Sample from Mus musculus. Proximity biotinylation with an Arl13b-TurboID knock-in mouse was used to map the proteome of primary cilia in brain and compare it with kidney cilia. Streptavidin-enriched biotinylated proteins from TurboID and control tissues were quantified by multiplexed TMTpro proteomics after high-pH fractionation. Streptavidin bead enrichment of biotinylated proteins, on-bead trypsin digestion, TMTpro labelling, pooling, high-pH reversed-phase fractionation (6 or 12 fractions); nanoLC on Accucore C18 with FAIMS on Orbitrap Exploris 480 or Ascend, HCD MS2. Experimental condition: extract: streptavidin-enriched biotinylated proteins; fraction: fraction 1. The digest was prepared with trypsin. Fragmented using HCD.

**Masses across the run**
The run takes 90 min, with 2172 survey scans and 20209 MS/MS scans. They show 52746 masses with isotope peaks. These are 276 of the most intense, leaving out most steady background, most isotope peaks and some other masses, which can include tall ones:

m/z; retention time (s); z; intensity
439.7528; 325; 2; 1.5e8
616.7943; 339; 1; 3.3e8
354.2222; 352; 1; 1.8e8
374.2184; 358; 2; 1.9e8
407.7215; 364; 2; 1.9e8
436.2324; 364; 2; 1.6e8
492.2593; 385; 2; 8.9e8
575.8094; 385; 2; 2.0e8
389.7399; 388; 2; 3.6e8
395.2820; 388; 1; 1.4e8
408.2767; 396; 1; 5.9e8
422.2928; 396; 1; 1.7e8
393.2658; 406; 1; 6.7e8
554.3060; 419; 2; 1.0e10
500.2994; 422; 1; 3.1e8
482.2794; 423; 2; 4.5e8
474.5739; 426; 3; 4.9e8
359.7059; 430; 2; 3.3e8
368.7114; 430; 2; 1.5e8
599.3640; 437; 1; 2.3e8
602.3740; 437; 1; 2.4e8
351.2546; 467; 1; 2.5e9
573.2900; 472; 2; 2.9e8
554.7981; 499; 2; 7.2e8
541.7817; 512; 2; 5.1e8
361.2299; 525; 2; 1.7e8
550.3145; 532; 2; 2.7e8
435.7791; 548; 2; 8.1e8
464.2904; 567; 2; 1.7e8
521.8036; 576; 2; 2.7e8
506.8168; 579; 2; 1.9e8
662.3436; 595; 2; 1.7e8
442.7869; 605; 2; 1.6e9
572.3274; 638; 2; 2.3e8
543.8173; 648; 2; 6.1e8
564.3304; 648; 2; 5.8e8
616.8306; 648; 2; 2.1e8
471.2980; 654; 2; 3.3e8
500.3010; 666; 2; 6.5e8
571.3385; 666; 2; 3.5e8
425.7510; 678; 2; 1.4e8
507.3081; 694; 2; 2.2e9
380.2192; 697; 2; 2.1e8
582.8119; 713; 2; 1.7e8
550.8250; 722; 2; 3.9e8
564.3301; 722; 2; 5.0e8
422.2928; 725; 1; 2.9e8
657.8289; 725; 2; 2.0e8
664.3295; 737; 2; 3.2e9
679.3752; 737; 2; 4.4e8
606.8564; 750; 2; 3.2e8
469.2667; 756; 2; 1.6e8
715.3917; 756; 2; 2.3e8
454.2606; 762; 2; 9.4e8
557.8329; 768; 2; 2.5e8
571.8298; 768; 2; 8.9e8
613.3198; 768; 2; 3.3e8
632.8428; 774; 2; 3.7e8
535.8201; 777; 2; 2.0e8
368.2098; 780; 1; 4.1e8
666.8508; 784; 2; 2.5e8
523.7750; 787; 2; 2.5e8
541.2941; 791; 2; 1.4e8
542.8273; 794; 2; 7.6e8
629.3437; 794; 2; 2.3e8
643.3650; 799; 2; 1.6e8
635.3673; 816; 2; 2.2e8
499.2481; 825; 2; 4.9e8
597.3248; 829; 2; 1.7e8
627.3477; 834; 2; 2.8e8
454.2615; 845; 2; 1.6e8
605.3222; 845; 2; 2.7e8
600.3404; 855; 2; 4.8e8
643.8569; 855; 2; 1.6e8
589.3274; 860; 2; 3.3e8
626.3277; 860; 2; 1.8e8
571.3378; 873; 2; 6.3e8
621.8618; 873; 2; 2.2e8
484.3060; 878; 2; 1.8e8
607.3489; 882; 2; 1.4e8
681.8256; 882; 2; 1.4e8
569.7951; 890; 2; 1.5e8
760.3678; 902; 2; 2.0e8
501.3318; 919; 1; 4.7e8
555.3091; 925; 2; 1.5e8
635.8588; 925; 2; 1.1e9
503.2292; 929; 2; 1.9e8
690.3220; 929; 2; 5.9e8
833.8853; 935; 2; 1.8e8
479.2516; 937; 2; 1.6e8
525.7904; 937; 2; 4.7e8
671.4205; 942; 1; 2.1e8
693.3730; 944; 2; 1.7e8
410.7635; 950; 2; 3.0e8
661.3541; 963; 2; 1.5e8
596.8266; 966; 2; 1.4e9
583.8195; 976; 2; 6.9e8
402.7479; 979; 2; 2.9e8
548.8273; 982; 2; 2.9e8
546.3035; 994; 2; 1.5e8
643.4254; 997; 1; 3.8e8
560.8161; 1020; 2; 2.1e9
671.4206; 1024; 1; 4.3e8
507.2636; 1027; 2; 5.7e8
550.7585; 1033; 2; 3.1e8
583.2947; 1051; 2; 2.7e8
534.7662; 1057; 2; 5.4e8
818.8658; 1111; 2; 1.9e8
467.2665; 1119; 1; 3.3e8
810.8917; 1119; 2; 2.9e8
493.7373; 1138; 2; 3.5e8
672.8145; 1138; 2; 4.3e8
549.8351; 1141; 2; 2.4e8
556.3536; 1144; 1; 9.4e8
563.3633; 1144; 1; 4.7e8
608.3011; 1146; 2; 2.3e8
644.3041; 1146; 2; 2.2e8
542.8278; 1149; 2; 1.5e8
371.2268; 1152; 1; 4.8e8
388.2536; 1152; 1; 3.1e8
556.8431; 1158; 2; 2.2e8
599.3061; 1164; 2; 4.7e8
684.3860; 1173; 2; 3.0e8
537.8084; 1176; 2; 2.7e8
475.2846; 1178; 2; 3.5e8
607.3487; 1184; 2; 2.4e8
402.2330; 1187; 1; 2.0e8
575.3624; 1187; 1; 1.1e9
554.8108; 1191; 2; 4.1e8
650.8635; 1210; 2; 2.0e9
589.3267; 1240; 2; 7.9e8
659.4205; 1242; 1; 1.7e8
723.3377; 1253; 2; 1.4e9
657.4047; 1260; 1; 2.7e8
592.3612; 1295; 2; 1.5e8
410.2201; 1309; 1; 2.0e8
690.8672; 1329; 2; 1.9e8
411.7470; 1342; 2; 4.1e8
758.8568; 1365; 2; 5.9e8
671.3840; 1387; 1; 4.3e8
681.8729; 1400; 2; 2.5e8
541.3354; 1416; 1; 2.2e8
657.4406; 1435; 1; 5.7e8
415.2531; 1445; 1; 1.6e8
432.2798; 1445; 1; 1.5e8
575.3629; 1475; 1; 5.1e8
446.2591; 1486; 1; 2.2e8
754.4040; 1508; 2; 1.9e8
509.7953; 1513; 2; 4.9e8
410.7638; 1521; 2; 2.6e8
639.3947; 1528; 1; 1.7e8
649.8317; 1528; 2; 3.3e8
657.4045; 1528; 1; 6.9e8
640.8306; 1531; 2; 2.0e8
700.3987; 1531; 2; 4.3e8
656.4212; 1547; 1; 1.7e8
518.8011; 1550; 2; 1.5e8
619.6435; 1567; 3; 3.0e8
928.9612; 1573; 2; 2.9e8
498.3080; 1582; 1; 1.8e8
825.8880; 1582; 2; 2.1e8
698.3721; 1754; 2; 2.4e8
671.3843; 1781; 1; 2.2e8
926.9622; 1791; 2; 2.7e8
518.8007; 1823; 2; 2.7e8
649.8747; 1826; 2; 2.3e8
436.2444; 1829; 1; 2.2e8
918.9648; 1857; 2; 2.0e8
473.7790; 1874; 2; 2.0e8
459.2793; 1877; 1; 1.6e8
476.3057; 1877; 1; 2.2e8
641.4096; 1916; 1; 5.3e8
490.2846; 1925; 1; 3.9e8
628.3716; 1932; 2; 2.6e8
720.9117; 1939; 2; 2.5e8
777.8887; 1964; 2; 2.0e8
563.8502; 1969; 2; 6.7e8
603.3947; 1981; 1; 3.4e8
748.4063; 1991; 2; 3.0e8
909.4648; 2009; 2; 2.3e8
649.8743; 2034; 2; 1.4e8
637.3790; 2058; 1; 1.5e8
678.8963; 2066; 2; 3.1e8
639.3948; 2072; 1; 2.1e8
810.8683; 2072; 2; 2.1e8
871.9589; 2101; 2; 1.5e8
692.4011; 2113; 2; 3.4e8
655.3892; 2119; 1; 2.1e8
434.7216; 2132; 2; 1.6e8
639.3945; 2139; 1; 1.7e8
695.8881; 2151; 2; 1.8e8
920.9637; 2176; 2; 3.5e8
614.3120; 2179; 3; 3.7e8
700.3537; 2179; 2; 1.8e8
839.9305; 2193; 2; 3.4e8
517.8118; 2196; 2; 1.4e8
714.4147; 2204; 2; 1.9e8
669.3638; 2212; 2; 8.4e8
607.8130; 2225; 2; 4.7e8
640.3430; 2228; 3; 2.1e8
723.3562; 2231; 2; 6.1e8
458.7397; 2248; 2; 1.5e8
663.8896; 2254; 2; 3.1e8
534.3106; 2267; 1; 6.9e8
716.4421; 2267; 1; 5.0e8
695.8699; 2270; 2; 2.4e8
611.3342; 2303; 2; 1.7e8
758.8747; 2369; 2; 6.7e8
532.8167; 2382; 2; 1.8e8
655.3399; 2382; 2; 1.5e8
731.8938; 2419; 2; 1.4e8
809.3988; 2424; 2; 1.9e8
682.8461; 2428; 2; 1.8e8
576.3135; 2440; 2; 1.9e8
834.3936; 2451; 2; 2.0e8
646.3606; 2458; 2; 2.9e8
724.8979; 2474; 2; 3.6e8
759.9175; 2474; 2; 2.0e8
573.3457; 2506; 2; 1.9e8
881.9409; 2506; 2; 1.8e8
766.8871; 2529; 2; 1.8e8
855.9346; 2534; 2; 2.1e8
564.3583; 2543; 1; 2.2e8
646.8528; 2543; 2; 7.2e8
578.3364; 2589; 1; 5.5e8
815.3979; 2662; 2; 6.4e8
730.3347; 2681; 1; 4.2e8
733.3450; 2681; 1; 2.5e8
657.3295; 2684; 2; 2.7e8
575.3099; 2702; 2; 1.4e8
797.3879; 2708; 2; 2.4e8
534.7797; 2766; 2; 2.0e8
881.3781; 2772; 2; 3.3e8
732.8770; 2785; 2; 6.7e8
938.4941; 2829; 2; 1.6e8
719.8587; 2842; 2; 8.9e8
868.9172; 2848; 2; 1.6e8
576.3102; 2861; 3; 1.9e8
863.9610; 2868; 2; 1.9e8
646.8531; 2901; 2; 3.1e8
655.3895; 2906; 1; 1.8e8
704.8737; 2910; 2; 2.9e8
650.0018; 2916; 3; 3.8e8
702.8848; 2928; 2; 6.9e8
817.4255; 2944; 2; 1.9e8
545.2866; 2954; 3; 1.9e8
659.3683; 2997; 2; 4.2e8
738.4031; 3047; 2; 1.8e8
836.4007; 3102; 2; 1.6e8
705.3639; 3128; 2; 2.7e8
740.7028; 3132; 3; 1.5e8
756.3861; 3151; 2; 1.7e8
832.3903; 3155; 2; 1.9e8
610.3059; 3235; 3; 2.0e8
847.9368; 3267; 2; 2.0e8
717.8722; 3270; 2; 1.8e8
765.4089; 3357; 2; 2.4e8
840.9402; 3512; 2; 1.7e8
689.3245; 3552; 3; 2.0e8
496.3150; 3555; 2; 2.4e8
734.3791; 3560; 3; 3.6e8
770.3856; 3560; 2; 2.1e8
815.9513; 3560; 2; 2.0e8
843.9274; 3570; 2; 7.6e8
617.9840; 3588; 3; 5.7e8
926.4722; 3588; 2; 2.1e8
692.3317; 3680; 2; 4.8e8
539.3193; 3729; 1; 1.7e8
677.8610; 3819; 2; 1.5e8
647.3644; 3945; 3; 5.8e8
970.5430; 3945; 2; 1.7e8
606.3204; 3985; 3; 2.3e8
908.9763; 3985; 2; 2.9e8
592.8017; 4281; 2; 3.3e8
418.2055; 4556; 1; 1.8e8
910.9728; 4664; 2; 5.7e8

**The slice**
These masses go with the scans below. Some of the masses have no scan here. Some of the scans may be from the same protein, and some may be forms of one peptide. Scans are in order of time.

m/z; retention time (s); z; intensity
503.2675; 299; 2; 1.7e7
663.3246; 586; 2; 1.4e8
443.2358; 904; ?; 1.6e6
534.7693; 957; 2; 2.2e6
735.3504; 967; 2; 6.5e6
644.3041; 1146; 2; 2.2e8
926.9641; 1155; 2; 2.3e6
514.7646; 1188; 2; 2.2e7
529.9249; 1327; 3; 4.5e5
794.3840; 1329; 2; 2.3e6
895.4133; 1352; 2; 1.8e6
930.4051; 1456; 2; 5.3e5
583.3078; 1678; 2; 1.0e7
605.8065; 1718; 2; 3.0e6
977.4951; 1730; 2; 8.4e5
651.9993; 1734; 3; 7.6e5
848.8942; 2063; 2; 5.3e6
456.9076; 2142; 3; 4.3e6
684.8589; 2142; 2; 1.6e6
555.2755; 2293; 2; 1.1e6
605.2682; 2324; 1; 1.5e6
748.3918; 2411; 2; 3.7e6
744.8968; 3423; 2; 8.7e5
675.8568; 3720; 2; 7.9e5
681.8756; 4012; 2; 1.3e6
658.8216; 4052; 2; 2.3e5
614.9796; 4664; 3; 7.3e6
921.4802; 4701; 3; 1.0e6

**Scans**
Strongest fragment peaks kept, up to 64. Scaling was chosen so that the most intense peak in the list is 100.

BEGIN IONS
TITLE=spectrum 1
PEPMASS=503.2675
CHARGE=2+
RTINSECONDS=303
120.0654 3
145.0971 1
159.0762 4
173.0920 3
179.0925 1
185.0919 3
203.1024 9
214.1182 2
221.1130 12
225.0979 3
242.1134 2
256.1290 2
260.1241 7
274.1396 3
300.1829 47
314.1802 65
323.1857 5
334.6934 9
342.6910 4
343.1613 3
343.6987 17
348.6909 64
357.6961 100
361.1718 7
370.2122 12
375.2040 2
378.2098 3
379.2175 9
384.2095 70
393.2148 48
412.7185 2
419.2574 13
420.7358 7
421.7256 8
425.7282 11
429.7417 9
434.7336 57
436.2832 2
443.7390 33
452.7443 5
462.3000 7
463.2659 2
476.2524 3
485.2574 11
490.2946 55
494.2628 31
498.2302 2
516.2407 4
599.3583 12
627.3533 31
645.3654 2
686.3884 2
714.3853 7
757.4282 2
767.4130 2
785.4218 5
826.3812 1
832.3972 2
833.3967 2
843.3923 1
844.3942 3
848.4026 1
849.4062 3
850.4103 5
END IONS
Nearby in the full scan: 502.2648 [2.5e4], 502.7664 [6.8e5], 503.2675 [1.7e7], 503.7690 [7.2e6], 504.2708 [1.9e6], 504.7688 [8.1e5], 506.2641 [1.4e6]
What it could be:
- (+304.21)-NAHSATT | 98%
Peak labels: {"357.6961": "b4++", "384.2095": "b5-H2O++", "348.6909": "b4-H2O++", "434.7336": "b6-H2O++", "490.2946": "b2", "393.2148": "b5++", "443.7390": "b6++", "494.2628": "prec-H2O++", "627.3533": "b3", "419.2574": "b1", "599.3583": "a3", "221.1130": "y2", "203.1024": "y2-H2O", "714.3853": "b4", "462.3000": "a2", "260.1241": "int(SAT)", "361.1718": "y4-H2O", "785.4218": "b5", "159.0762": "int(SA)", "516.2407": "y5", "225.0979": "int(HS)", "120.0654": "y1", "173.0920": "int(AT)", "274.1396": "y3-H2O", "242.1134": "int(SAT-H2O)", "498.2302": "y5-H2O", "686.3884": "a4", "757.4282": "a5", "767.4130": "b5-H2O", "145.0971": "int(AT-CO)"}

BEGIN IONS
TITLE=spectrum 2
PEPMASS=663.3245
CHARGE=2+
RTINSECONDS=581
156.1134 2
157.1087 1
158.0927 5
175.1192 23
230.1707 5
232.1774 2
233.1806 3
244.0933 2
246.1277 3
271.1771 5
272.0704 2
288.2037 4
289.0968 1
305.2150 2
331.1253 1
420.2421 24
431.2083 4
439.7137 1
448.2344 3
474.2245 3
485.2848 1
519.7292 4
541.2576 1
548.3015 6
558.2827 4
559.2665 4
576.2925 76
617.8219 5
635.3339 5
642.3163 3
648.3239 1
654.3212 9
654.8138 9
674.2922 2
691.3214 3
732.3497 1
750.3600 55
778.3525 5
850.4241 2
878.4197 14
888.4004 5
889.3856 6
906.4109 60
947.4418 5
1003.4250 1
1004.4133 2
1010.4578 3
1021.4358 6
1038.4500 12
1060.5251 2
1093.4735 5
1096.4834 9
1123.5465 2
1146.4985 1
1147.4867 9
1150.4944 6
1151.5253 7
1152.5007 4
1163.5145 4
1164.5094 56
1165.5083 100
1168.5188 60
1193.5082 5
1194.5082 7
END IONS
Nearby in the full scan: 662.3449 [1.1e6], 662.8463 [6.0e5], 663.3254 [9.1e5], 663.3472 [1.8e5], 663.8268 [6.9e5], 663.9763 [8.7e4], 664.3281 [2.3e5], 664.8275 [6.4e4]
What it could be:
- (+304.21)-DQSDQC(+57.02)LR | 99%
Peak labels: {"576.2925": "y4", "906.4109": "y7", "750.3600": "b4", "420.2421": "b1", "175.1192": "y1", "878.4197": "b5", "1038.4500": "b6", "654.8138": "prec-NH3++", "654.3212": "prec-H2O++", "1151.5253": "b7", "548.3015": "b2", "889.3856": "y7-NH3", "778.3525": "y6", "635.3339": "b3", "158.0927": "y1-NH3", "888.4004": "y7-H2O", "271.1771": "y2-NH3", "431.2083": "y3-NH3", "559.2665": "y4-NH3", "558.2827": "y4-H2O", "288.2037": "y2", "448.2344": "y3", "691.3214": "y5", "1010.4578": "a6", "244.0933": "int(DQ)", "305.2150": "intact tag", "850.4241": "a5", "1123.5465": "a7", "674.2922": "y5-NH3", "157.1087": "y1-H2O", "331.1253": "int(QSD)", "289.0968": "int(QC(+57.02))", "732.3497": "b4-H2O"}

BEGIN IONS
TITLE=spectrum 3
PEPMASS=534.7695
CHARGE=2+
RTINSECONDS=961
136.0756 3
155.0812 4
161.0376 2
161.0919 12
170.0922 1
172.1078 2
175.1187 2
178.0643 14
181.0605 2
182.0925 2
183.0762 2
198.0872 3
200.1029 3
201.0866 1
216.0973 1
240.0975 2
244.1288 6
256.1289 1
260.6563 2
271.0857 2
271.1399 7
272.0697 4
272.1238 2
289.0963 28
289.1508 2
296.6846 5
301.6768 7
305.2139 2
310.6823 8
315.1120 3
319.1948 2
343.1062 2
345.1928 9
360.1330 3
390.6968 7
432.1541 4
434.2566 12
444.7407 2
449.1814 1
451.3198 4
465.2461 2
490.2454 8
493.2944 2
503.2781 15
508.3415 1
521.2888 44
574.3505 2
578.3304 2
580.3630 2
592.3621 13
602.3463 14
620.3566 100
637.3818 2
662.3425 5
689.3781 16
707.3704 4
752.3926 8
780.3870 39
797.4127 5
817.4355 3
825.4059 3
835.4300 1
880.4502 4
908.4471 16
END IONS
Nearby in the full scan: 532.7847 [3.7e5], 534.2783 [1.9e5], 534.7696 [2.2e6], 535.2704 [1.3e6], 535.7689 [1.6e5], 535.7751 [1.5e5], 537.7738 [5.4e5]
What it could be:
- (+304.21)-ESVC(+57.02)QAA | 98%
Peak labels: {"620.3566": "b3", "521.2888": "b2", "780.3870": "b4", "289.0963": "int(C(+57.02)Q)", "908.4471": "b5", "503.2781": "b2-H2O", "602.3463": "b3-H2O", "592.3621": "a3", "434.2566": "b1", "161.0919": "y2", "752.3926": "a4", "271.1399": "y3-H2O", "432.1541": "y4-NH3", "880.4502": "a5", "200.1029": "int(QA)", "360.1330": "int(C(+57.02)QA)", "172.1078": "int(QA-CO)", "272.1238": "y3-NH3", "289.1508": "y3", "305.2139": "intact tag", "493.2944": "a2", "449.1814": "y4"}

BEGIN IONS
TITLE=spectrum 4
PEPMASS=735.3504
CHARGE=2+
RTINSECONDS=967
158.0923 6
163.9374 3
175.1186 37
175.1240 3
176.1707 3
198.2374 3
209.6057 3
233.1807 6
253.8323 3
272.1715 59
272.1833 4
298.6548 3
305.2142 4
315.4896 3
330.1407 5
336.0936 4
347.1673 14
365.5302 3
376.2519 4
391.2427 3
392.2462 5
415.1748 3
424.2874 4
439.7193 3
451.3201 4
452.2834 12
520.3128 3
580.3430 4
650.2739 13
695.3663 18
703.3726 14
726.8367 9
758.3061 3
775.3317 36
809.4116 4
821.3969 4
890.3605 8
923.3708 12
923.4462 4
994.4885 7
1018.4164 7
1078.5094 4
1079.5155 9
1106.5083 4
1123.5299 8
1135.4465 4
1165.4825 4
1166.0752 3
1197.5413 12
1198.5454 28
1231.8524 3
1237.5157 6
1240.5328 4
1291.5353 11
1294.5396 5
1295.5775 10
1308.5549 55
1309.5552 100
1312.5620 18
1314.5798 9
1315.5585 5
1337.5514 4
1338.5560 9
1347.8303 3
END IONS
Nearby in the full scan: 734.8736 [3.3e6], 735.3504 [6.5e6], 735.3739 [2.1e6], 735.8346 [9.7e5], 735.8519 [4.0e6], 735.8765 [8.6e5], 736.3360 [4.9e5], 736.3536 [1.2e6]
What it could be:
- (+304.21)-FQDNNAEGDR | 99%
Peak labels: {"175.1186": "y1", "775.3317": "y7", "695.3663": "b3", "347.1673": "y3", "452.2834": "b1", "1295.5775": "b9", "726.8367": "prec-NH3++", "890.3605": "y8", "1123.5299": "b7", "1018.4164": "y9", "994.4885": "b6", "158.0923": "y1-NH3", "330.1407": "y3-NH3", "305.2142": "intact tag", "923.4462": "b5", "424.2874": "a1", "580.3430": "b2", "1106.5083": "b7-NH3", "809.4116": "b4", "758.3061": "y7-NH3"}

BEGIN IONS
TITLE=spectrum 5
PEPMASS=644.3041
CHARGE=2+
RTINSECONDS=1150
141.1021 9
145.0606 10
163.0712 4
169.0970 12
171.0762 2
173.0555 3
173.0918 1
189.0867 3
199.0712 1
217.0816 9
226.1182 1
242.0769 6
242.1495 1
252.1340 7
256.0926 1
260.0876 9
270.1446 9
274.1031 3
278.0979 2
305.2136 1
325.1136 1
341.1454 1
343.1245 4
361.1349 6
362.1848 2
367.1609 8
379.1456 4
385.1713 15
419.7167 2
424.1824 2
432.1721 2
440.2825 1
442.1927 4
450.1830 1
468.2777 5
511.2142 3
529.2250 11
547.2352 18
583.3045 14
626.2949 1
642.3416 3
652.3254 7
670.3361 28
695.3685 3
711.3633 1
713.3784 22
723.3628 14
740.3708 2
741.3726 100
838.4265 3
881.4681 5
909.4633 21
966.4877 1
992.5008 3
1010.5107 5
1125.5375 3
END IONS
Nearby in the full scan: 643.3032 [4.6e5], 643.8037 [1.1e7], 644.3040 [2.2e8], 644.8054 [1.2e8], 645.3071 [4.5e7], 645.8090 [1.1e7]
What it could be:
- (+304.21)-YDSAPATDGS | 99%
Peak labels: {"741.3726": "b4", "670.3361": "b3", "713.3784": "a4", "909.4633": "b6", "547.2352": "y6", "385.1713": "int(PATD)", "723.3628": "b4-H2O", "583.3045": "b2", "169.0970": "int(AP)", "529.2250": "y6-H2O", "145.0606": "y2-H2O", "270.1446": "int(PAT)", "141.1021": "int(AP-CO)", "260.0876": "y3-H2O", "217.0816": "int(TD)", "652.3254": "b3-H2O", "252.1340": "int(PAT-H2O)", "361.1349": "y4-H2O", "468.2777": "b1", "881.4681": "a6", "1010.5107": "b7", "163.0712": "y2", "442.1927": "int(PATDG)", "379.1456": "y4", "274.1031": "int(DSA)", "838.4265": "b5", "1125.5375": "b8", "173.0555": "int(DG)", "189.0867": "int(TD-CO)", "992.5008": "b7-H2O", "642.3416": "a3", "432.1721": "y5-H2O", "278.0979": "y3", "440.2825": "a1", "173.0918": "int(AT)", "256.0926": "int(DSA-H2O)", "199.0712": "int(TD-H2O)", "305.2136": "intact tag", "450.1830": "y5"}

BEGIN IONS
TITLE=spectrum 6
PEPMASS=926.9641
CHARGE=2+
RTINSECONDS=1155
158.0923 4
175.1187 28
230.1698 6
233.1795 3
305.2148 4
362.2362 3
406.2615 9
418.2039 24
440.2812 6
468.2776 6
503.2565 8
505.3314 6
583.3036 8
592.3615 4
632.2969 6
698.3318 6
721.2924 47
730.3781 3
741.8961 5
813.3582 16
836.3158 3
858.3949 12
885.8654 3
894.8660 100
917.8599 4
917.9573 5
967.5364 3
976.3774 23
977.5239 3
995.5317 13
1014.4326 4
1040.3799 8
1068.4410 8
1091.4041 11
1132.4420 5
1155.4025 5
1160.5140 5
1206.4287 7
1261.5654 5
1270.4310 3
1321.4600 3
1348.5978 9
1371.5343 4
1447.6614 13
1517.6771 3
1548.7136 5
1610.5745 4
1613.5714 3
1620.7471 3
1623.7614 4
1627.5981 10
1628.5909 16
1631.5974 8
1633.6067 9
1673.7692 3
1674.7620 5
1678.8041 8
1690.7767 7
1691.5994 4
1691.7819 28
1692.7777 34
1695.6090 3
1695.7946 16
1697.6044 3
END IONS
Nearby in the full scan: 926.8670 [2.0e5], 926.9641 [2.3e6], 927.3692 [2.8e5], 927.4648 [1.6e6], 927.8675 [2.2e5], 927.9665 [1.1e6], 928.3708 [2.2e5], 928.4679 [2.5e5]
What it could be:
- (+304.21)-TVSTSSQPEENVDR | 99%
Peak labels: {"175.1187": "y1", "1447.6614": "y13", "995.5317": "b7", "858.3949": "y7", "1348.5978": "y12", "406.2615": "b1", "1678.8041": "b13", "503.2565": "y4", "505.3314": "b2", "632.2969": "y5", "917.9573": "prec-H2O++", "1160.5140": "y10", "1261.5654": "y11", "158.0923": "y1-NH3", "305.2148": "intact tag", "592.3615": "b3", "977.5239": "b7-H2O", "967.5364": "a7"}

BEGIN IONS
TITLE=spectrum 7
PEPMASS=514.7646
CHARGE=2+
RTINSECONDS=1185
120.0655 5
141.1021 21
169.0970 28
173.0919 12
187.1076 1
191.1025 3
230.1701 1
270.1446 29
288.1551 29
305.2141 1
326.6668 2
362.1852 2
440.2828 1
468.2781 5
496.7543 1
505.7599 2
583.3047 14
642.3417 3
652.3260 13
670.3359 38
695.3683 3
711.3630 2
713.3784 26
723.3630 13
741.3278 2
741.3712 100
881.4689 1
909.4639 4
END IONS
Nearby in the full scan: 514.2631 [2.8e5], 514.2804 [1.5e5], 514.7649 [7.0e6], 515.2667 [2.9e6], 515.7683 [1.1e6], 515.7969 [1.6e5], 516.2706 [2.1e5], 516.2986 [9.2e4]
Against scan 5, the neutral mass is about 259.08 Da lighter. Shared peaks include scan 5's b1, b2, b3, b4 and b6. Shifted by that mass: scan 5's y4 to 120.0655 (y1 here), y5 to 191.1025 (y2 here), y6 to 288.1551 (y3 here).
What it could be:
- (+304.21)-YDSAPAT | 99%
Peak labels: {"741.3712": "b4", "670.3359": "b3", "270.1446": "y3-H2O", "288.1551": "y3", "169.0970": "int(AP)", "713.3784": "a4", "141.1021": "int(AP-CO)", "583.3047": "b2", "723.3630": "b4-H2O", "652.3260": "b3-H2O", "173.0919": "y2-H2O", "468.2781": "b1", "120.0655": "y1", "909.4639": "b6", "191.1025": "y2", "642.3417": "a3", "505.7599": "prec-H2O++", "881.4689": "a6", "440.2828": "a1", "305.2141": "intact tag"}

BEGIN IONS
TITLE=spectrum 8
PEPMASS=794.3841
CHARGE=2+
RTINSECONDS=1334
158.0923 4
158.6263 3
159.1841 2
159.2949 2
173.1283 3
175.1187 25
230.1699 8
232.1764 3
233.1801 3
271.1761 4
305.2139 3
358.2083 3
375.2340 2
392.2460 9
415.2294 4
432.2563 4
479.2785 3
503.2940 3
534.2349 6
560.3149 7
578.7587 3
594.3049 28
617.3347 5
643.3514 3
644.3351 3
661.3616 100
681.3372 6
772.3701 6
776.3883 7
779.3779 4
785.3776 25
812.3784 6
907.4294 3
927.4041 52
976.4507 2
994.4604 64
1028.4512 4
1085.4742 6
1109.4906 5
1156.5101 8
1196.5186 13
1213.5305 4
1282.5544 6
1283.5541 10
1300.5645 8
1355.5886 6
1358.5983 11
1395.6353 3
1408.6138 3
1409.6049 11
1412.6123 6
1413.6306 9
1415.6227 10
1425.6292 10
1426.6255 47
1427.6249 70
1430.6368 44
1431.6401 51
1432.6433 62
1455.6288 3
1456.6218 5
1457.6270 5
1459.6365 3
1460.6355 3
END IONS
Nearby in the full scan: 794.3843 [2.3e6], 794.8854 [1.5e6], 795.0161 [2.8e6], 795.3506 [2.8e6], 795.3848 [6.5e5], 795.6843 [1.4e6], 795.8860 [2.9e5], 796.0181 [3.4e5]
What it could be:
- (+304.21)-SSDSMDTGAGSIR | 99%
Peak labels: {"661.3616": "y7", "994.4604": "y10", "927.4041": "b6", "594.3049": "b3", "175.1187": "y1", "785.3776": "prec-H2O++", "1196.5186": "y12", "392.2460": "b1", "1300.5645": "b11", "1156.5101": "b9", "560.3149": "y6", "776.3883": "y8", "681.3372": "b4", "812.3784": "b5", "1282.5544": "b11-H2O", "1085.4742": "b8", "1109.4906": "y11", "1028.4512": "b7", "271.1761": "y2-NH3", "432.2563": "y4", "415.2294": "y4-NH3", "1213.5305": "b10", "158.0923": "y1-NH3", "305.2139": "intact tag", "358.2083": "y3-NH3", "907.4294": "y9", "1395.6353": "b12-H2O", "643.3514": "y7-H2O", "644.3351": "y7-NH3", "503.2940": "y5", "479.2785": "b2", "976.4507": "y10-H2O", "375.2340": "y3"}

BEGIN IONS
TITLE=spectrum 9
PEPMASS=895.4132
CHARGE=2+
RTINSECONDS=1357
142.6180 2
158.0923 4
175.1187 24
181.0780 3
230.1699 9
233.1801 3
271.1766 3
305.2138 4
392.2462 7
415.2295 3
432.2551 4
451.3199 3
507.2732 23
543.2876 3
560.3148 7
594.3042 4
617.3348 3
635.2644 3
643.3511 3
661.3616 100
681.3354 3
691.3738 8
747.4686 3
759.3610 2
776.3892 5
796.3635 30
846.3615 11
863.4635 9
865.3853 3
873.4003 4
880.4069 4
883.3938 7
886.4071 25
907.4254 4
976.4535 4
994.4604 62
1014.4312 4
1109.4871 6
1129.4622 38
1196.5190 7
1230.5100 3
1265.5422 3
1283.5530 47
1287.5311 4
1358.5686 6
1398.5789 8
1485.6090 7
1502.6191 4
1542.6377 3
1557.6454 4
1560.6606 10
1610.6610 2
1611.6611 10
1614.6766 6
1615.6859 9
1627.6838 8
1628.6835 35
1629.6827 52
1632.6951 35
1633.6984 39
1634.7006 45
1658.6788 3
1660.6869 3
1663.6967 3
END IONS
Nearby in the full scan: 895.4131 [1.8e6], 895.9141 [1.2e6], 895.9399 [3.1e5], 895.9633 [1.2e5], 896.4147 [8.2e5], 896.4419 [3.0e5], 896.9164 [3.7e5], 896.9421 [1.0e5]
Compared with scan 8, this peptide measures about 202.06 Da heavier. The peaks in common include that scan's y4, y6, y7, y8, y9, y10, y11 and y12. Shifted by that mass: scan 8's b2 to 681.3354 (b4 here), b3 to 796.3635 (b5 here), b4 to 883.3938 (b6 here), b5 to 1014.4312 (b7 here), b6 to 1129.4622 (b8 here).
What it could be:
- (+304.21)-SDSSDSMDTGAGSIR | 99%
Peak labels: {"661.3616": "y7", "994.4604": "y10", "1283.5530": "y13", "1129.4622": "b8", "796.3635": "b5", "886.4071": "prec-H2O++", "175.1187": "y1", "507.2732": "b2", "1398.5789": "y14", "883.3938": "b6", "392.2462": "b1", "560.3148": "y6", "1196.5190": "y12", "1109.4871": "y11", "1358.5686": "b11", "776.3892": "y8", "305.2138": "intact tag", "1014.4312": "b7", "594.3042": "b3", "907.4254": "y9", "1502.6191": "b13", "432.2551": "y4", "1287.5311": "b10", "976.4535": "y10-H2O", "158.0923": "y1-NH3", "643.3511": "y7-H2O", "1230.5100": "b9", "415.2295": "y4-NH3", "543.2876": "y6-NH3", "681.3354": "b4", "1265.5422": "y13-H2O", "271.1766": "y2-NH3", "865.3853": "b6-H2O", "759.3610": "y8-NH3"}

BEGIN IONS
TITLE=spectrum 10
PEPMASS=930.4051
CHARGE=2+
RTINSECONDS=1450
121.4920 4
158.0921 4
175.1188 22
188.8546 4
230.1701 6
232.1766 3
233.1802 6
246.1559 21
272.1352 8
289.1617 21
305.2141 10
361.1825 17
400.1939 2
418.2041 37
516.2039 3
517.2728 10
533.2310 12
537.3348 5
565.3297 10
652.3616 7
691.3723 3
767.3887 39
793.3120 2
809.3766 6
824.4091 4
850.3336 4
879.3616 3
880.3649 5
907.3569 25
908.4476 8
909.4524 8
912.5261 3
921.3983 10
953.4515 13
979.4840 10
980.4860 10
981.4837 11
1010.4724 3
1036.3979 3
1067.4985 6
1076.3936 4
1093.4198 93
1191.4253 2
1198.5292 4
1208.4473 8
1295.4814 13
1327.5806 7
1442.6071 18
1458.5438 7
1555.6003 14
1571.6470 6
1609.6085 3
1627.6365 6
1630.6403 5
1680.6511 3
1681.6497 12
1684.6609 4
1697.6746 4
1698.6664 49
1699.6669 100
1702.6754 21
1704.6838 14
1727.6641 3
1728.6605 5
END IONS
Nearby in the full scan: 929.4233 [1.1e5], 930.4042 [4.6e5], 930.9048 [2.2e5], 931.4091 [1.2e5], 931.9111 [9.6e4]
What it could be:
- (+304.21)-PYSDGEGGMEDENR | 99%
Peak labels: {"1093.4198": "y10", "767.3887": "b4", "418.2041": "y3", "907.3569": "y8", "175.1188": "y1", "289.1617": "y2", "1442.6071": "b11", "1295.4814": "y12", "953.4515": "b6", "533.2310": "y4", "565.3297": "b2", "305.2141": "intact tag", "921.3983": "prec-H2O++", "272.1352": "y2-NH3", "1208.4473": "y11", "652.3616": "b3", "1327.5806": "b10", "1458.5438": "y13", "1571.6470": "b12", "1067.4985": "b8", "537.3348": "a2", "158.0921": "y1-NH3", "850.3336": "y7", "1198.5292": "b9", "1076.3936": "y10-NH3", "824.4091": "b5", "516.2039": "y4-NH3", "1010.4724": "b7", "1036.3979": "y9", "1191.4253": "y11-NH3", "793.3120": "y6", "400.1939": "y3-H2O"}

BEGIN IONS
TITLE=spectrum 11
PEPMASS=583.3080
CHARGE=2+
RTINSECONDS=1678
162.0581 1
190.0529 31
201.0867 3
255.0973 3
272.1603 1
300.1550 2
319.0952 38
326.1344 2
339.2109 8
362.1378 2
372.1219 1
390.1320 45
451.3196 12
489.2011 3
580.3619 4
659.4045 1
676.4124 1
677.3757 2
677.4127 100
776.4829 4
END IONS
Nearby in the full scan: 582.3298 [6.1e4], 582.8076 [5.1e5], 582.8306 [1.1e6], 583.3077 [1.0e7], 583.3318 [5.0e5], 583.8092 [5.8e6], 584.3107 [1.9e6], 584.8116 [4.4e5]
What it could be:
- (+42.01)-M(+15.99)EAVPEK(+304.21) | 99%
Peak labels: {"677.4127": "y3", "390.1320": "b3", "319.0952": "b2", "190.0529": "b1", "451.3196": "y1", "776.4829": "y4", "580.3619": "y2", "201.0867": "int(EA)", "255.0973": "b2-CH4SO", "489.2011": "b4", "326.1344": "b3-CH4SO", "362.1378": "a3", "300.1550": "int(EAV)", "659.4045": "y3-H2O", "162.0581": "a1", "372.1219": "b3-H2O"}

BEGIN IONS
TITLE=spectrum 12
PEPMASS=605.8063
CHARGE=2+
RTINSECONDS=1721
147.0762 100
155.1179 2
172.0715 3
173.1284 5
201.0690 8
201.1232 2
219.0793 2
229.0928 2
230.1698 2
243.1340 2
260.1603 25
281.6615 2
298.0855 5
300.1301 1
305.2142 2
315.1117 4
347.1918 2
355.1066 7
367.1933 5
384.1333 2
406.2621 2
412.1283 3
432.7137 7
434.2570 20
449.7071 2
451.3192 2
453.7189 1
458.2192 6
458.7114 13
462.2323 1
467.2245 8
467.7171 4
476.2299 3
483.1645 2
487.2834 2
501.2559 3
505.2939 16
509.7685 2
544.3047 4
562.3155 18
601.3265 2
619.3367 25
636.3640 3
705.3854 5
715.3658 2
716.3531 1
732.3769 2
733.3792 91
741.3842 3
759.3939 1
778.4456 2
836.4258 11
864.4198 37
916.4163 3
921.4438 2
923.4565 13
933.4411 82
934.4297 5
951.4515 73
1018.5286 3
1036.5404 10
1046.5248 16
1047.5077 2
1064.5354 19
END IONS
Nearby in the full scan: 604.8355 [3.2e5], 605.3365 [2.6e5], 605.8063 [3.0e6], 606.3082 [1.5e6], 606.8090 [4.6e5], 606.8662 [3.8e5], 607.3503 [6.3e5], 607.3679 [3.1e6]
What it could be:
- (+304.21)-EAGGNMSIQ | 99%
Peak labels: {"147.0762": "y1", "733.3792": "b5", "933.4411": "b7-H2O", "951.4515": "b7", "864.4198": "b6", "260.1603": "y2", "619.3367": "b4", "434.2570": "b1", "1064.5354": "b8", "562.3155": "b3", "505.2939": "b2", "1046.5248": "b8-H2O", "923.4565": "a7", "836.4258": "a6", "1036.5404": "a8", "201.0690": "int(MS-H2O)", "705.3854": "a5", "934.4297": "b7-NH3", "173.1284": "int(SI-CO)", "544.3047": "b3-H2O", "172.0715": "int(GN)", "1047.5077": "b8-NH3", "229.0928": "int(GGN)", "243.1340": "y2-NH3", "406.2621": "a1", "347.1918": "y3", "715.3658": "b5-H2O", "219.0793": "int(MS)", "305.2142": "intact tag", "487.2834": "b2-H2O", "601.3265": "b4-H2O", "201.1232": "int(SI)", "300.1301": "int(AGGN)", "716.3531": "b5-NH3"}

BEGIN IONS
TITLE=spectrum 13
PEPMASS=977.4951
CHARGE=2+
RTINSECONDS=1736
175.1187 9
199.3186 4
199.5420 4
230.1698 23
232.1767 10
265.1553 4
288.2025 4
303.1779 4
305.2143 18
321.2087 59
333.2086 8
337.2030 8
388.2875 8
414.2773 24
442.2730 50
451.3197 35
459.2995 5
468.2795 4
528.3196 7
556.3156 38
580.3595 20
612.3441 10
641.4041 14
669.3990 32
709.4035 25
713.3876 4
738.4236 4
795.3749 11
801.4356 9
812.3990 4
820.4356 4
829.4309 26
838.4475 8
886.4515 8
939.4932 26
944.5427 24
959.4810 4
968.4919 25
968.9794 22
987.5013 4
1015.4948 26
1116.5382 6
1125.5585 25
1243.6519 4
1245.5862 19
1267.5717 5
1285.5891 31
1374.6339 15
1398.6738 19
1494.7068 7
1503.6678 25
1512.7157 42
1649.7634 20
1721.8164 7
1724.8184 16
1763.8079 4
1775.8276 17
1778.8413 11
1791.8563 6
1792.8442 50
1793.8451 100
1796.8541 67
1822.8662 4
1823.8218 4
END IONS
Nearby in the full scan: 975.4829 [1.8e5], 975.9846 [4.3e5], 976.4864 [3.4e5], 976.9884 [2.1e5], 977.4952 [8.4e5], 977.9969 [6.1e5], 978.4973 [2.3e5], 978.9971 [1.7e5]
What it could be:
- (+304.21)-HNLC(+57.02)GETEEEK(+304.21) | 99%
Peak labels: {"442.2730": "b1", "1512.7157": "y10", "556.3156": "b2", "451.3197": "y1", "669.3990": "b3", "1285.5891": "y8", "829.4309": "b4", "939.4932": "y5", "1015.4948": "b6", "1125.5585": "y7", "709.4035": "y3", "968.4919": "prec-H2O++", "1503.6678": "b10", "414.2773": "a1", "968.9794": "prec-NH3++", "580.3595": "y2", "1398.6738": "y9", "1245.5862": "b8", "305.2143": "intact tag", "1374.6339": "b9", "641.4041": "a3", "801.4356": "a4", "838.4475": "y4", "886.4515": "b5", "1494.7068": "y10-H2O", "528.3196": "a2", "1116.5382": "b7", "1267.5717": "y8-H2O", "987.5013": "a6", "812.3990": "b4-NH3", "820.4356": "y4-H2O"}

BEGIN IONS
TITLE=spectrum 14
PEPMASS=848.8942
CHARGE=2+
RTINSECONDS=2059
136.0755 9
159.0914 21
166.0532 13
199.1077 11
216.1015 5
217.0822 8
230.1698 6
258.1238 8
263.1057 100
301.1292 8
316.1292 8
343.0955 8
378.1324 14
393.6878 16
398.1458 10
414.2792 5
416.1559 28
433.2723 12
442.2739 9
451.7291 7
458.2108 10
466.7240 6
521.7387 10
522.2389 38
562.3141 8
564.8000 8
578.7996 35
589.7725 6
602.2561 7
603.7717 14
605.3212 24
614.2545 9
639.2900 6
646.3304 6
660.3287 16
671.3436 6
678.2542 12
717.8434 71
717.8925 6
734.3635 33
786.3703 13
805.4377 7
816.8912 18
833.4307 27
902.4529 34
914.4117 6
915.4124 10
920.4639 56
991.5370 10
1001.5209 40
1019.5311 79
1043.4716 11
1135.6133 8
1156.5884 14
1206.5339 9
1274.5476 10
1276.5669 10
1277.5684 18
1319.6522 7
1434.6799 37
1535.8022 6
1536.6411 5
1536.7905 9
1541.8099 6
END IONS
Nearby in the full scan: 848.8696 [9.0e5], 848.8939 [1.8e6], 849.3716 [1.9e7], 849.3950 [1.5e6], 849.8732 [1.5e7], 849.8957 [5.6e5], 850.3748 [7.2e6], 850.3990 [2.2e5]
What it could be:
- (+304.21)-QGDEVSVHYDPM(+15.99) | 99%
Peak labels: {"263.1057": "y2", "1019.5311": "b7", "717.8434": "b10++", "920.4639": "b6", "1001.5209": "b7-H2O", "1434.6799": "b10", "578.7996": "b8++", "902.4529": "b6-H2O", "734.3635": "b4", "416.1559": "int(HYD)", "833.4307": "b5", "605.3212": "b3", "816.8912": "prec-CH4SO++", "660.3287": "b9++", "1156.5884": "b8", "378.1324": "y3", "166.0532": "y1", "433.2723": "b1", "678.2542": "y5", "199.1077": "y2-CH4SO", "991.5370": "a7", "614.2545": "y5-CH4SO", "136.0755": "Y immonium", "301.1292": "int(HY)", "805.4377": "a5", "1319.6522": "b9"}

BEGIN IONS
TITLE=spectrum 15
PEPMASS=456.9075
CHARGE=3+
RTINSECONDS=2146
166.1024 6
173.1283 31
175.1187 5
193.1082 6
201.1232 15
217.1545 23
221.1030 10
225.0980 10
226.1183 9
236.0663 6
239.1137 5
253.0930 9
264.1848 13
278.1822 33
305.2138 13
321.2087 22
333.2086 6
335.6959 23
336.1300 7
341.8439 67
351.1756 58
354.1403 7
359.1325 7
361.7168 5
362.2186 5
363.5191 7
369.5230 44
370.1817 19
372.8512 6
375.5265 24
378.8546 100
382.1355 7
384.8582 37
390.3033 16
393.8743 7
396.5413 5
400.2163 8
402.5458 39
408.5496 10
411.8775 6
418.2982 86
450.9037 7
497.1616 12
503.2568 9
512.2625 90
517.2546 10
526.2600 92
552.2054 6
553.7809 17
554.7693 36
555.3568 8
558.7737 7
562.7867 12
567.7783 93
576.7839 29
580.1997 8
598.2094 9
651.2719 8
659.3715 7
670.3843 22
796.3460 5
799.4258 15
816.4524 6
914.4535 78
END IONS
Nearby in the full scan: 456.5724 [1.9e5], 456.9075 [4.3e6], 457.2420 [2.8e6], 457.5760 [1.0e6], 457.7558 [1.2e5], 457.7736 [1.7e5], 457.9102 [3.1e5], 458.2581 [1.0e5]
What it could be:
- (+304.21)-LHDEDHTVV | 99%
Peak labels: {"567.7783": "b7-H2O++", "526.2600": "b6++", "418.2982": "b1", "914.4535": "b5", "278.1822": "b2++", "576.7839": "b7++", "217.1545": "y2", "335.6959": "b3++", "670.3843": "b3", "390.3033": "a1", "799.4258": "b4", "305.2138": "intact tag", "497.1616": "int(HDED)", "517.2546": "b6-H2O++", "555.3568": "b2", "400.2163": "b4++", "450.9037": "prec-H2O+++", "336.1300": "int(DHT-H2O)", "382.1355": "int(HDE)", "354.1403": "int(DHT)", "796.3460": "y7-H2O"}

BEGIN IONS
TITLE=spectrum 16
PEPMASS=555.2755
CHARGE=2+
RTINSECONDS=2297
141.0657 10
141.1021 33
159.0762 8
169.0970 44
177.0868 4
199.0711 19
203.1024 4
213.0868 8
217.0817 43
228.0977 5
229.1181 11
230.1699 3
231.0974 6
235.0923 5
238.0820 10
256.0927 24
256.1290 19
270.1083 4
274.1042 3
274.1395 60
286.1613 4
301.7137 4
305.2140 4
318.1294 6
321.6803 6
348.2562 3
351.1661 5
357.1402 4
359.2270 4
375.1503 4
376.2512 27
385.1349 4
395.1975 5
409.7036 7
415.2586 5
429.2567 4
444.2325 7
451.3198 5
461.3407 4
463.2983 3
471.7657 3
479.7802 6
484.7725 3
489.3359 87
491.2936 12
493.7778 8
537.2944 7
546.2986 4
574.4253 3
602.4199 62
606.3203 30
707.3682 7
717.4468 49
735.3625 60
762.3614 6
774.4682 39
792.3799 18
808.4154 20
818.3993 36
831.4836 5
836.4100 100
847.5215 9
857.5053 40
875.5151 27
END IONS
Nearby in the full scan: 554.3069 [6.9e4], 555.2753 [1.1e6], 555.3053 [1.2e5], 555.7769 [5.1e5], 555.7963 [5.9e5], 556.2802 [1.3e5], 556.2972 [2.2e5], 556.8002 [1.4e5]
What it could be:
- (+304.21)-WDETPAS | 90%
Peak labels: {"836.4100": "b4", "274.1395": "y3", "735.3625": "b3", "818.3993": "b4-H2O", "606.3203": "b2", "808.4154": "a4", "256.1290": "y3-H2O", "491.2936": "b1", "159.0762": "y2-H2O", "707.3682": "a3", "305.2140": "intact tag", "177.0868": "y2", "463.2983": "a1"}

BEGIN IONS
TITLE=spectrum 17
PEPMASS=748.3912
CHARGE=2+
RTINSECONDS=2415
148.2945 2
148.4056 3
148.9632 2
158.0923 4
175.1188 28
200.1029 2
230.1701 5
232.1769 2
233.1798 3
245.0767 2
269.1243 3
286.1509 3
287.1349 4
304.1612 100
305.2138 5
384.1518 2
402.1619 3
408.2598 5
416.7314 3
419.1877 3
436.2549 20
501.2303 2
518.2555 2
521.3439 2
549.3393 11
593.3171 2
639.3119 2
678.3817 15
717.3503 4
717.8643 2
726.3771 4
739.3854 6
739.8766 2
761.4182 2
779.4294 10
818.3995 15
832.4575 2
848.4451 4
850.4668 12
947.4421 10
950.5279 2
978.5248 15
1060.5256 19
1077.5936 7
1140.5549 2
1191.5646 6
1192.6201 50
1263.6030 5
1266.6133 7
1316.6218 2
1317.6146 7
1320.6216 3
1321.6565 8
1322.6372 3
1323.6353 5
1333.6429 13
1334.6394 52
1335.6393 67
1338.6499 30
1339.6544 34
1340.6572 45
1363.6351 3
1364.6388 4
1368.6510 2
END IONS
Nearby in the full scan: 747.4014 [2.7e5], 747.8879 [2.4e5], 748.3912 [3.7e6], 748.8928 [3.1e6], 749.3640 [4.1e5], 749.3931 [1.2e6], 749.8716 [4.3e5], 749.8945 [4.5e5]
What it could be:
- (+304.21)-MIETAQVDER | 99%
Peak labels: {"304.1612": "y2", "1192.6201": "b8", "175.1188": "y1", "436.2549": "b1", "1060.5256": "y9", "818.3995": "y7", "678.3817": "b3", "978.5248": "b6", "850.4668": "b5", "549.3393": "b2", "779.4294": "b4", "947.4421": "y8", "1321.6565": "b9", "1077.5936": "b7", "739.3854": "prec-H2O++", "408.2598": "a1", "305.2138": "intact tag", "287.1349": "y2-NH3", "717.3503": "y6", "158.0923": "y1-NH3", "402.1619": "y3-NH3", "286.1509": "y2-H2O", "419.1877": "y3", "832.4575": "b5-H2O", "761.4182": "b4-H2O", "200.1029": "int(AQ)", "245.0767": "int(DE)", "950.5279": "a6", "521.3439": "a2", "739.8766": "prec-NH3++", "518.2555": "y4", "501.2303": "y4-NH3"}

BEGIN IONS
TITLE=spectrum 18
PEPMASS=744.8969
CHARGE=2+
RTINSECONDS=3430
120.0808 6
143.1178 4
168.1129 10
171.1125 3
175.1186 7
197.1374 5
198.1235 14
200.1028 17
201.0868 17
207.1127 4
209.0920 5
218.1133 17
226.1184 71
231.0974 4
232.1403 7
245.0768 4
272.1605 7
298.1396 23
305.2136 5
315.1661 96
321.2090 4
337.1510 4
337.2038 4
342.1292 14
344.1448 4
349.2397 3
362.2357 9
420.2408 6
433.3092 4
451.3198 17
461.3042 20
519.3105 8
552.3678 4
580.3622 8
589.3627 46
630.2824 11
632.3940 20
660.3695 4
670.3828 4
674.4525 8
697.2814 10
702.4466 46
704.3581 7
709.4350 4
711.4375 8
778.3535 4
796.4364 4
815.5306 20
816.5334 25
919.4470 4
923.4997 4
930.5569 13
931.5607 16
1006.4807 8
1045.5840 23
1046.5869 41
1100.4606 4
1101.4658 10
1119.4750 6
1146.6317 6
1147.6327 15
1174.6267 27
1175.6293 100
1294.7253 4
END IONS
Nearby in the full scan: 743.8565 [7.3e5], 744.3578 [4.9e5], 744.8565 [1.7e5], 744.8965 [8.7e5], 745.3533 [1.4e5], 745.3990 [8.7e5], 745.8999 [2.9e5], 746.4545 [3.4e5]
What it could be:
- (+304.21)-GVQIIDDEPQA | 99%
Peak labels: {"315.1661": "y3", "589.3627": "b3", "702.4466": "b4", "1174.6267": "b8", "1045.5840": "b7", "298.1396": "y3-NH3", "815.5306": "b5", "461.3042": "b2", "218.1133": "y2", "200.1028": "y2-H2O", "201.0868": "y2-NH3", "342.1292": "int(DEP)", "930.5569": "b6", "362.2357": "b1", "674.4525": "a4", "1146.6317": "a8", "305.2136": "intact tag", "344.1448": "int(IDD)", "433.3092": "a2"}

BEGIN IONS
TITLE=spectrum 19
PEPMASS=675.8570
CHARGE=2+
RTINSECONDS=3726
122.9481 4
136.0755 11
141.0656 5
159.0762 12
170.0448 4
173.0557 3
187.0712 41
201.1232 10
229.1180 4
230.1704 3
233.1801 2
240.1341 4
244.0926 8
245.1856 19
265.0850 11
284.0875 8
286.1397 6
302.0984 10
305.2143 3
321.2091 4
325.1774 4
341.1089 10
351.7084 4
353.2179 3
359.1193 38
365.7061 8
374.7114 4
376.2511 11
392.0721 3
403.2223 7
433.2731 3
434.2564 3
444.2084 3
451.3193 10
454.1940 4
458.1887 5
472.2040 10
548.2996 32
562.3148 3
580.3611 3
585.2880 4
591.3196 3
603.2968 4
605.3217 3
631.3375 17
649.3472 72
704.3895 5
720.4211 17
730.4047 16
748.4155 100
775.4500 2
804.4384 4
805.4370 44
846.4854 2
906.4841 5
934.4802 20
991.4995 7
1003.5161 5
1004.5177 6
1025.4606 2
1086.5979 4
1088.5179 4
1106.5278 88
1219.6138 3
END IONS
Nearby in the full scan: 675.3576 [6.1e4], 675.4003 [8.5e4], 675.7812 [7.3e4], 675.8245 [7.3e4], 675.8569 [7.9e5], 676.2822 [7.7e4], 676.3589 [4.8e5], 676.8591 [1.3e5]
What it could be:
- (+304.21)-AGDTVGEGDLL | 99%
Peak labels: {"748.4155": "b5", "1106.5278": "b9", "649.3472": "b4", "805.4370": "b6", "187.0712": "int(GE)", "359.1193": "int(GEGD)", "548.2996": "b3", "934.4802": "b7", "245.1856": "y2", "631.3375": "b4-H2O", "720.4211": "a5", "730.4047": "b5-H2O", "159.0762": "int(GE-CO)", "376.2511": "b1", "201.1232": "int(TV)", "302.0984": "int(EGD)", "284.0875": "int(EGD-H2O)", "244.0926": "int(GEG)", "991.4995": "b8", "286.1397": "int(VGE)", "906.4841": "a7", "585.2880": "y6-H2O", "603.2968": "y6", "1088.5179": "b9-H2O", "229.1180": "int(DL)", "305.2143": "intact tag", "433.2731": "b2", "173.0557": "int(GD)", "1219.6138": "b10"}

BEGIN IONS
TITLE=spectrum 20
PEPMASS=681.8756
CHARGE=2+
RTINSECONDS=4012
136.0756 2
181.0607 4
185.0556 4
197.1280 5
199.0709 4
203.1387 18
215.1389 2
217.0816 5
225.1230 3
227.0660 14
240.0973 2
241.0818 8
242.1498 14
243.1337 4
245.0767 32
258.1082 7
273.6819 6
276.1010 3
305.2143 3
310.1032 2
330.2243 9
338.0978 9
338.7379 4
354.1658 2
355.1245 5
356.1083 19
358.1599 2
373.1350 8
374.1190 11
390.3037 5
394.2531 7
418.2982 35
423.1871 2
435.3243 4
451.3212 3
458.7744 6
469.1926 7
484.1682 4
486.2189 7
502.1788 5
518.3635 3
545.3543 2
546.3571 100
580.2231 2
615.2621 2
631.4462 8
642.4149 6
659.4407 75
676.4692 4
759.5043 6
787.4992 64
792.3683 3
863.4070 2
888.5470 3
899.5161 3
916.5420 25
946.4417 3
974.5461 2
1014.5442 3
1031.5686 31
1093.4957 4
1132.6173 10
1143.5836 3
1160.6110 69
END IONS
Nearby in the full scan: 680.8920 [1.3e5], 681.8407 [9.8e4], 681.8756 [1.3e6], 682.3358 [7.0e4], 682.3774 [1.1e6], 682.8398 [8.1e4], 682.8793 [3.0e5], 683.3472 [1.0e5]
What it could be:
- (+304.21)-LQLQEDELA | 99%
Peak labels: {"546.3571": "b2", "659.4407": "b3", "1160.6110": "b7", "787.4992": "b4", "418.2982": "b1", "245.0767": "int(ED)", "1031.5686": "b6", "916.5420": "b5", "356.1083": "int(EDE-H2O)", "203.1387": "y2", "242.1498": "int(QL)", "227.0660": "int(ED-H2O)", "374.1190": "int(EDE)", "1132.6173": "a7", "373.1350": "int(QED)", "631.4462": "a3", "258.1082": "int(QE)", "486.2189": "int(LQED)", "642.4149": "b3-NH3", "759.5043": "a4", "217.0816": "int(ED-CO)", "390.3037": "a1", "502.1788": "int(QEDE)", "355.1245": "int(QED-H2O)", "243.1337": "int(EL)", "305.2143": "intact tag", "888.5470": "a5", "1143.5836": "b7-NH3", "899.5161": "b5-NH3", "225.1230": "int(EL-H2O)", "518.3635": "a2", "1014.5442": "b6-NH3", "240.0973": "int(QE-H2O)", "215.1389": "int(EL-CO)", "358.1599": "int(DEL)"}

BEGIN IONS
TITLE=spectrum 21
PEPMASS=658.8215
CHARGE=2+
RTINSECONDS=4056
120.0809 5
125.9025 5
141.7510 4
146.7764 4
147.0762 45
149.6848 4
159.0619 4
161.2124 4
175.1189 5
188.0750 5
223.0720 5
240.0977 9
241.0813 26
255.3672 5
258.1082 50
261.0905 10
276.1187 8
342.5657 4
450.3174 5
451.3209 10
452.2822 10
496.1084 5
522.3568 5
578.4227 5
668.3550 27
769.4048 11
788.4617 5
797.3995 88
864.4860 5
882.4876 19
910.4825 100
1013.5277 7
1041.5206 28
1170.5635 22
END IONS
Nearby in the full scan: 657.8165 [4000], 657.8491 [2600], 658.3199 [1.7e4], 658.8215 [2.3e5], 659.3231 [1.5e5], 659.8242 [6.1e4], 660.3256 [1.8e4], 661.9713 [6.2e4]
What it could be:
- (+304.21)-FTDELMEQ | 99%
Peak labels: {"910.4825": "b5", "797.3995": "b4", "258.1082": "y2-H2O", "147.0762": "y1", "1041.5206": "b6", "668.3550": "b3", "1170.5635": "b7", "882.4876": "a5", "769.4048": "a4", "452.2822": "b1", "261.0905": "int(ME)", "276.1187": "y2", "1013.5277": "a6", "120.0809": "F immonium"}

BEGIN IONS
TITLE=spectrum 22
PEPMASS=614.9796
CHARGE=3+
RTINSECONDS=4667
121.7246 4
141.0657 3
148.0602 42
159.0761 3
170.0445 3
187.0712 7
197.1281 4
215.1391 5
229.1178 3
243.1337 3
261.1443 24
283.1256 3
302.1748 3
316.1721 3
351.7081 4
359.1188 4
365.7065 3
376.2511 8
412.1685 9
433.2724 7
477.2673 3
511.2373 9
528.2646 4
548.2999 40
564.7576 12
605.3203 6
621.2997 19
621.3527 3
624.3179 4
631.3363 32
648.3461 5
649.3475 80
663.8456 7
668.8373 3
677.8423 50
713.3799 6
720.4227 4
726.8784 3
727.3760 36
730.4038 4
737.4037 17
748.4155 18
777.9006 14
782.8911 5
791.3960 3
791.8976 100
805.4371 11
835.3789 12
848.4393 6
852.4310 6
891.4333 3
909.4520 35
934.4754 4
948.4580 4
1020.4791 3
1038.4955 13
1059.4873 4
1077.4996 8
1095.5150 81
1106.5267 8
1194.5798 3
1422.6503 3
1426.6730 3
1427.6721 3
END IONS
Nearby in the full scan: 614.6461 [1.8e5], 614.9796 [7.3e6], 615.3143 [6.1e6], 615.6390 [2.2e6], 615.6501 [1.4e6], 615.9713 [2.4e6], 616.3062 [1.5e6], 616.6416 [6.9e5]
What it could be: no reliable match

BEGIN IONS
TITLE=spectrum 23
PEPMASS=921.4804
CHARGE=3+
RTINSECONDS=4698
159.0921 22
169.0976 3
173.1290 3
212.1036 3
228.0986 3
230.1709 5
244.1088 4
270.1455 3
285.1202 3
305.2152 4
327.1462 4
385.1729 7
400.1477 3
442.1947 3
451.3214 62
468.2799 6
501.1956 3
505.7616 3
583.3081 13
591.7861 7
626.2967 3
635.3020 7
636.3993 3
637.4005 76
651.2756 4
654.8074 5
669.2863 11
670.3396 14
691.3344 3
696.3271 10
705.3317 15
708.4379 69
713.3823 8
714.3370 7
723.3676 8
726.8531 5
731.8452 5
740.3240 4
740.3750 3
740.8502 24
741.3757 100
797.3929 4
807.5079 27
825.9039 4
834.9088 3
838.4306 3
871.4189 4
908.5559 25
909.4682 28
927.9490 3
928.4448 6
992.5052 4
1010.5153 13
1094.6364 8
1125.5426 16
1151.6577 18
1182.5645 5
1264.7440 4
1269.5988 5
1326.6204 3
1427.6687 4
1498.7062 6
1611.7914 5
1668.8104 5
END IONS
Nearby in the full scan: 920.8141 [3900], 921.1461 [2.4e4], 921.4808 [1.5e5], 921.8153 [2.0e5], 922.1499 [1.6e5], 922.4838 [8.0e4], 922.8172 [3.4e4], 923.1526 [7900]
Relative to scan 5, the neutral mass is about 1474.83 Da heavier. Shared peaks include scan 5's b1, b2, b3, b4, b5, b6, b7 and b8.
What it could be:
- (+304.21)-YDSAPATDGSGTALGWTVAWK(+304.21) | 99%
Peak labels: {"741.3757": "b4", "637.4005": "y2", "708.4379": "y3", "451.3214": "y1", "909.4682": "b6", "807.5079": "y4", "908.5559": "y5", "159.0921": "W immonium", "1151.6577": "y7", "1125.5426": "b8", "670.3396": "b3", "583.3081": "b2", "1010.5153": "b7", "713.3823": "a4", "723.3676": "b4-H2O", "1094.6364": "y6", "385.1729": "int(PATD)", "468.2799": "b1", "1498.7062": "b13", "1269.5988": "b10", "1182.5645": "b9", "1668.8104": "b15", "1611.7914": "b14", "1264.7440": "y8", "305.2152": "intact tag", "1427.6687": "b12", "244.1088": "int(GW)", "992.5052": "b7-H2O", "270.1455": "int(PAT)", "442.1947": "int(PATDG)", "838.4306": "b5", "1326.6204": "b11", "169.0976": "int(AP)"}

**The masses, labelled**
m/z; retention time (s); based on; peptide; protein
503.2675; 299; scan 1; (+304.21)-NAHSATT; Streptavidin (P22629) of Streptomyces avidinii, a contaminant
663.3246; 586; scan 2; (+304.21)-DQSDQC(+57.02)LR; Mccc1
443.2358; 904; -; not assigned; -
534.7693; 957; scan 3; (+304.21)-ESVC(+57.02)QAA; Mccc1
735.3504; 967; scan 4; (+304.21)-FQDNNAEGDR; Nup205
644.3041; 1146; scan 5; (+304.21)-YDSAPATDGS; Streptavidin (P22629) of Streptomyces avidinii, a contaminant
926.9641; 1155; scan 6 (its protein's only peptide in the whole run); (+304.21)-TVSTSSQPEENVDR; Abl2 (rests on one peptide)
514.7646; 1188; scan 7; (+304.21)-YDSAPAT; Streptavidin (P22629) of Streptomyces avidinii, a contaminant
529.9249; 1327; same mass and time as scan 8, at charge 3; (+304.21)-SSDSMDTGAGSIR; Atp5if1
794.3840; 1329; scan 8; (+304.21)-SSDSMDTGAGSIR; Atp5if1
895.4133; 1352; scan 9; (+304.21)-SDSSDSMDTGAGSIR; Atp5if1
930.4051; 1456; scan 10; (+304.21)-PYSDGEGGMEDENR; Nup205
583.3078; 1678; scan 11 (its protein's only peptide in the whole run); (+42.01)-M(+15.99)EAVPEK(+304.21); Rpl7 (rests on one peptide)
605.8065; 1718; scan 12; (+304.21)-EAGGNMSIQ; Pcca
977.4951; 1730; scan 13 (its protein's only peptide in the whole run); (+304.21)-HNLC(+57.02)GETEEEK(+304.21); Gstm4 (rests on one peptide)
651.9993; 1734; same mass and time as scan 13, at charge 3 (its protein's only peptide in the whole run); (+304.21)-HNLC(+57.02)GETEEEK(+304.21); Gstm4 (rests on one peptide)
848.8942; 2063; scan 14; (+304.21)-QGDEVSVHYDPM(+15.99); Mccc1
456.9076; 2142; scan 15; (+304.21)-LHDEDHTVV; Pcca
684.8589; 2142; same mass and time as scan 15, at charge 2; (+304.21)-LHDEDHTVV; Pcca
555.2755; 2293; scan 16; (+304.21)-WDETPAS; Sf3b1
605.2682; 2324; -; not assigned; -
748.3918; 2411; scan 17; (+304.21)-MIETAQVDER; Rab21
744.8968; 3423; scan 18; (+304.21)-GVQIIDDEPQA; Rab21
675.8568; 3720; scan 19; (+304.21)-AGDTVGEGDLL; Pcca
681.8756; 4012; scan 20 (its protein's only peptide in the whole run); (+304.21)-LQLQEDELA; Eml2 (rests on one peptide)
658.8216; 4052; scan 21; (+304.21)-FTDELMEQ; Nup205
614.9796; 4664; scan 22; not assigned; -
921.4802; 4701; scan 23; (+304.21)-YDSAPATDGSGTALGWTVAWK(+304.21); Streptavidin (P22629) of Streptomyces avidinii, a contaminant

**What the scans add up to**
- Scans 1, 5, 7 and 23: 4 peptides of Streptavidin (P22629, Streptomyces avidinii), a common contaminant. These scans cover residues 84-104 and 109-115 of its 183 residues.
- Scans 2, 3 and 14: 3 peptides of Methylcrotonoyl-CoA carboxylase subunit alpha, mitochondrial (Mccc1, Q99MR8). These scans cover residues 181-188, 418-429 and 502-508 of its 717 residues.
- Scans 4, 10 and 21: 3 peptides of MKIAA0225 protein (Nup205, Q6ZQG1). These scans cover residues 232-239, 1210-1223 and 1792-1801 of its 2067 residues.
- Scans 8 and 9: 2 peptides of ATPase inhibitor, mitochondrial (Atp5if1, O35143). These scans cover residues 27-41 of its 106 residues.
- Scans 12, 15 and 19: 3 peptides of Propionyl-CoA carboxylase alpha chain, mitochondrial (Pcca, Q91ZA3). These scans cover residues 561-569, 616-624 and 710-720 of its 724 residues.
- Scans 17 and 18: 2 peptides of Ras-related protein Rab-21 (Rab21, P35282). These scans cover residues 178-187 and 202-212 of its 222 residues.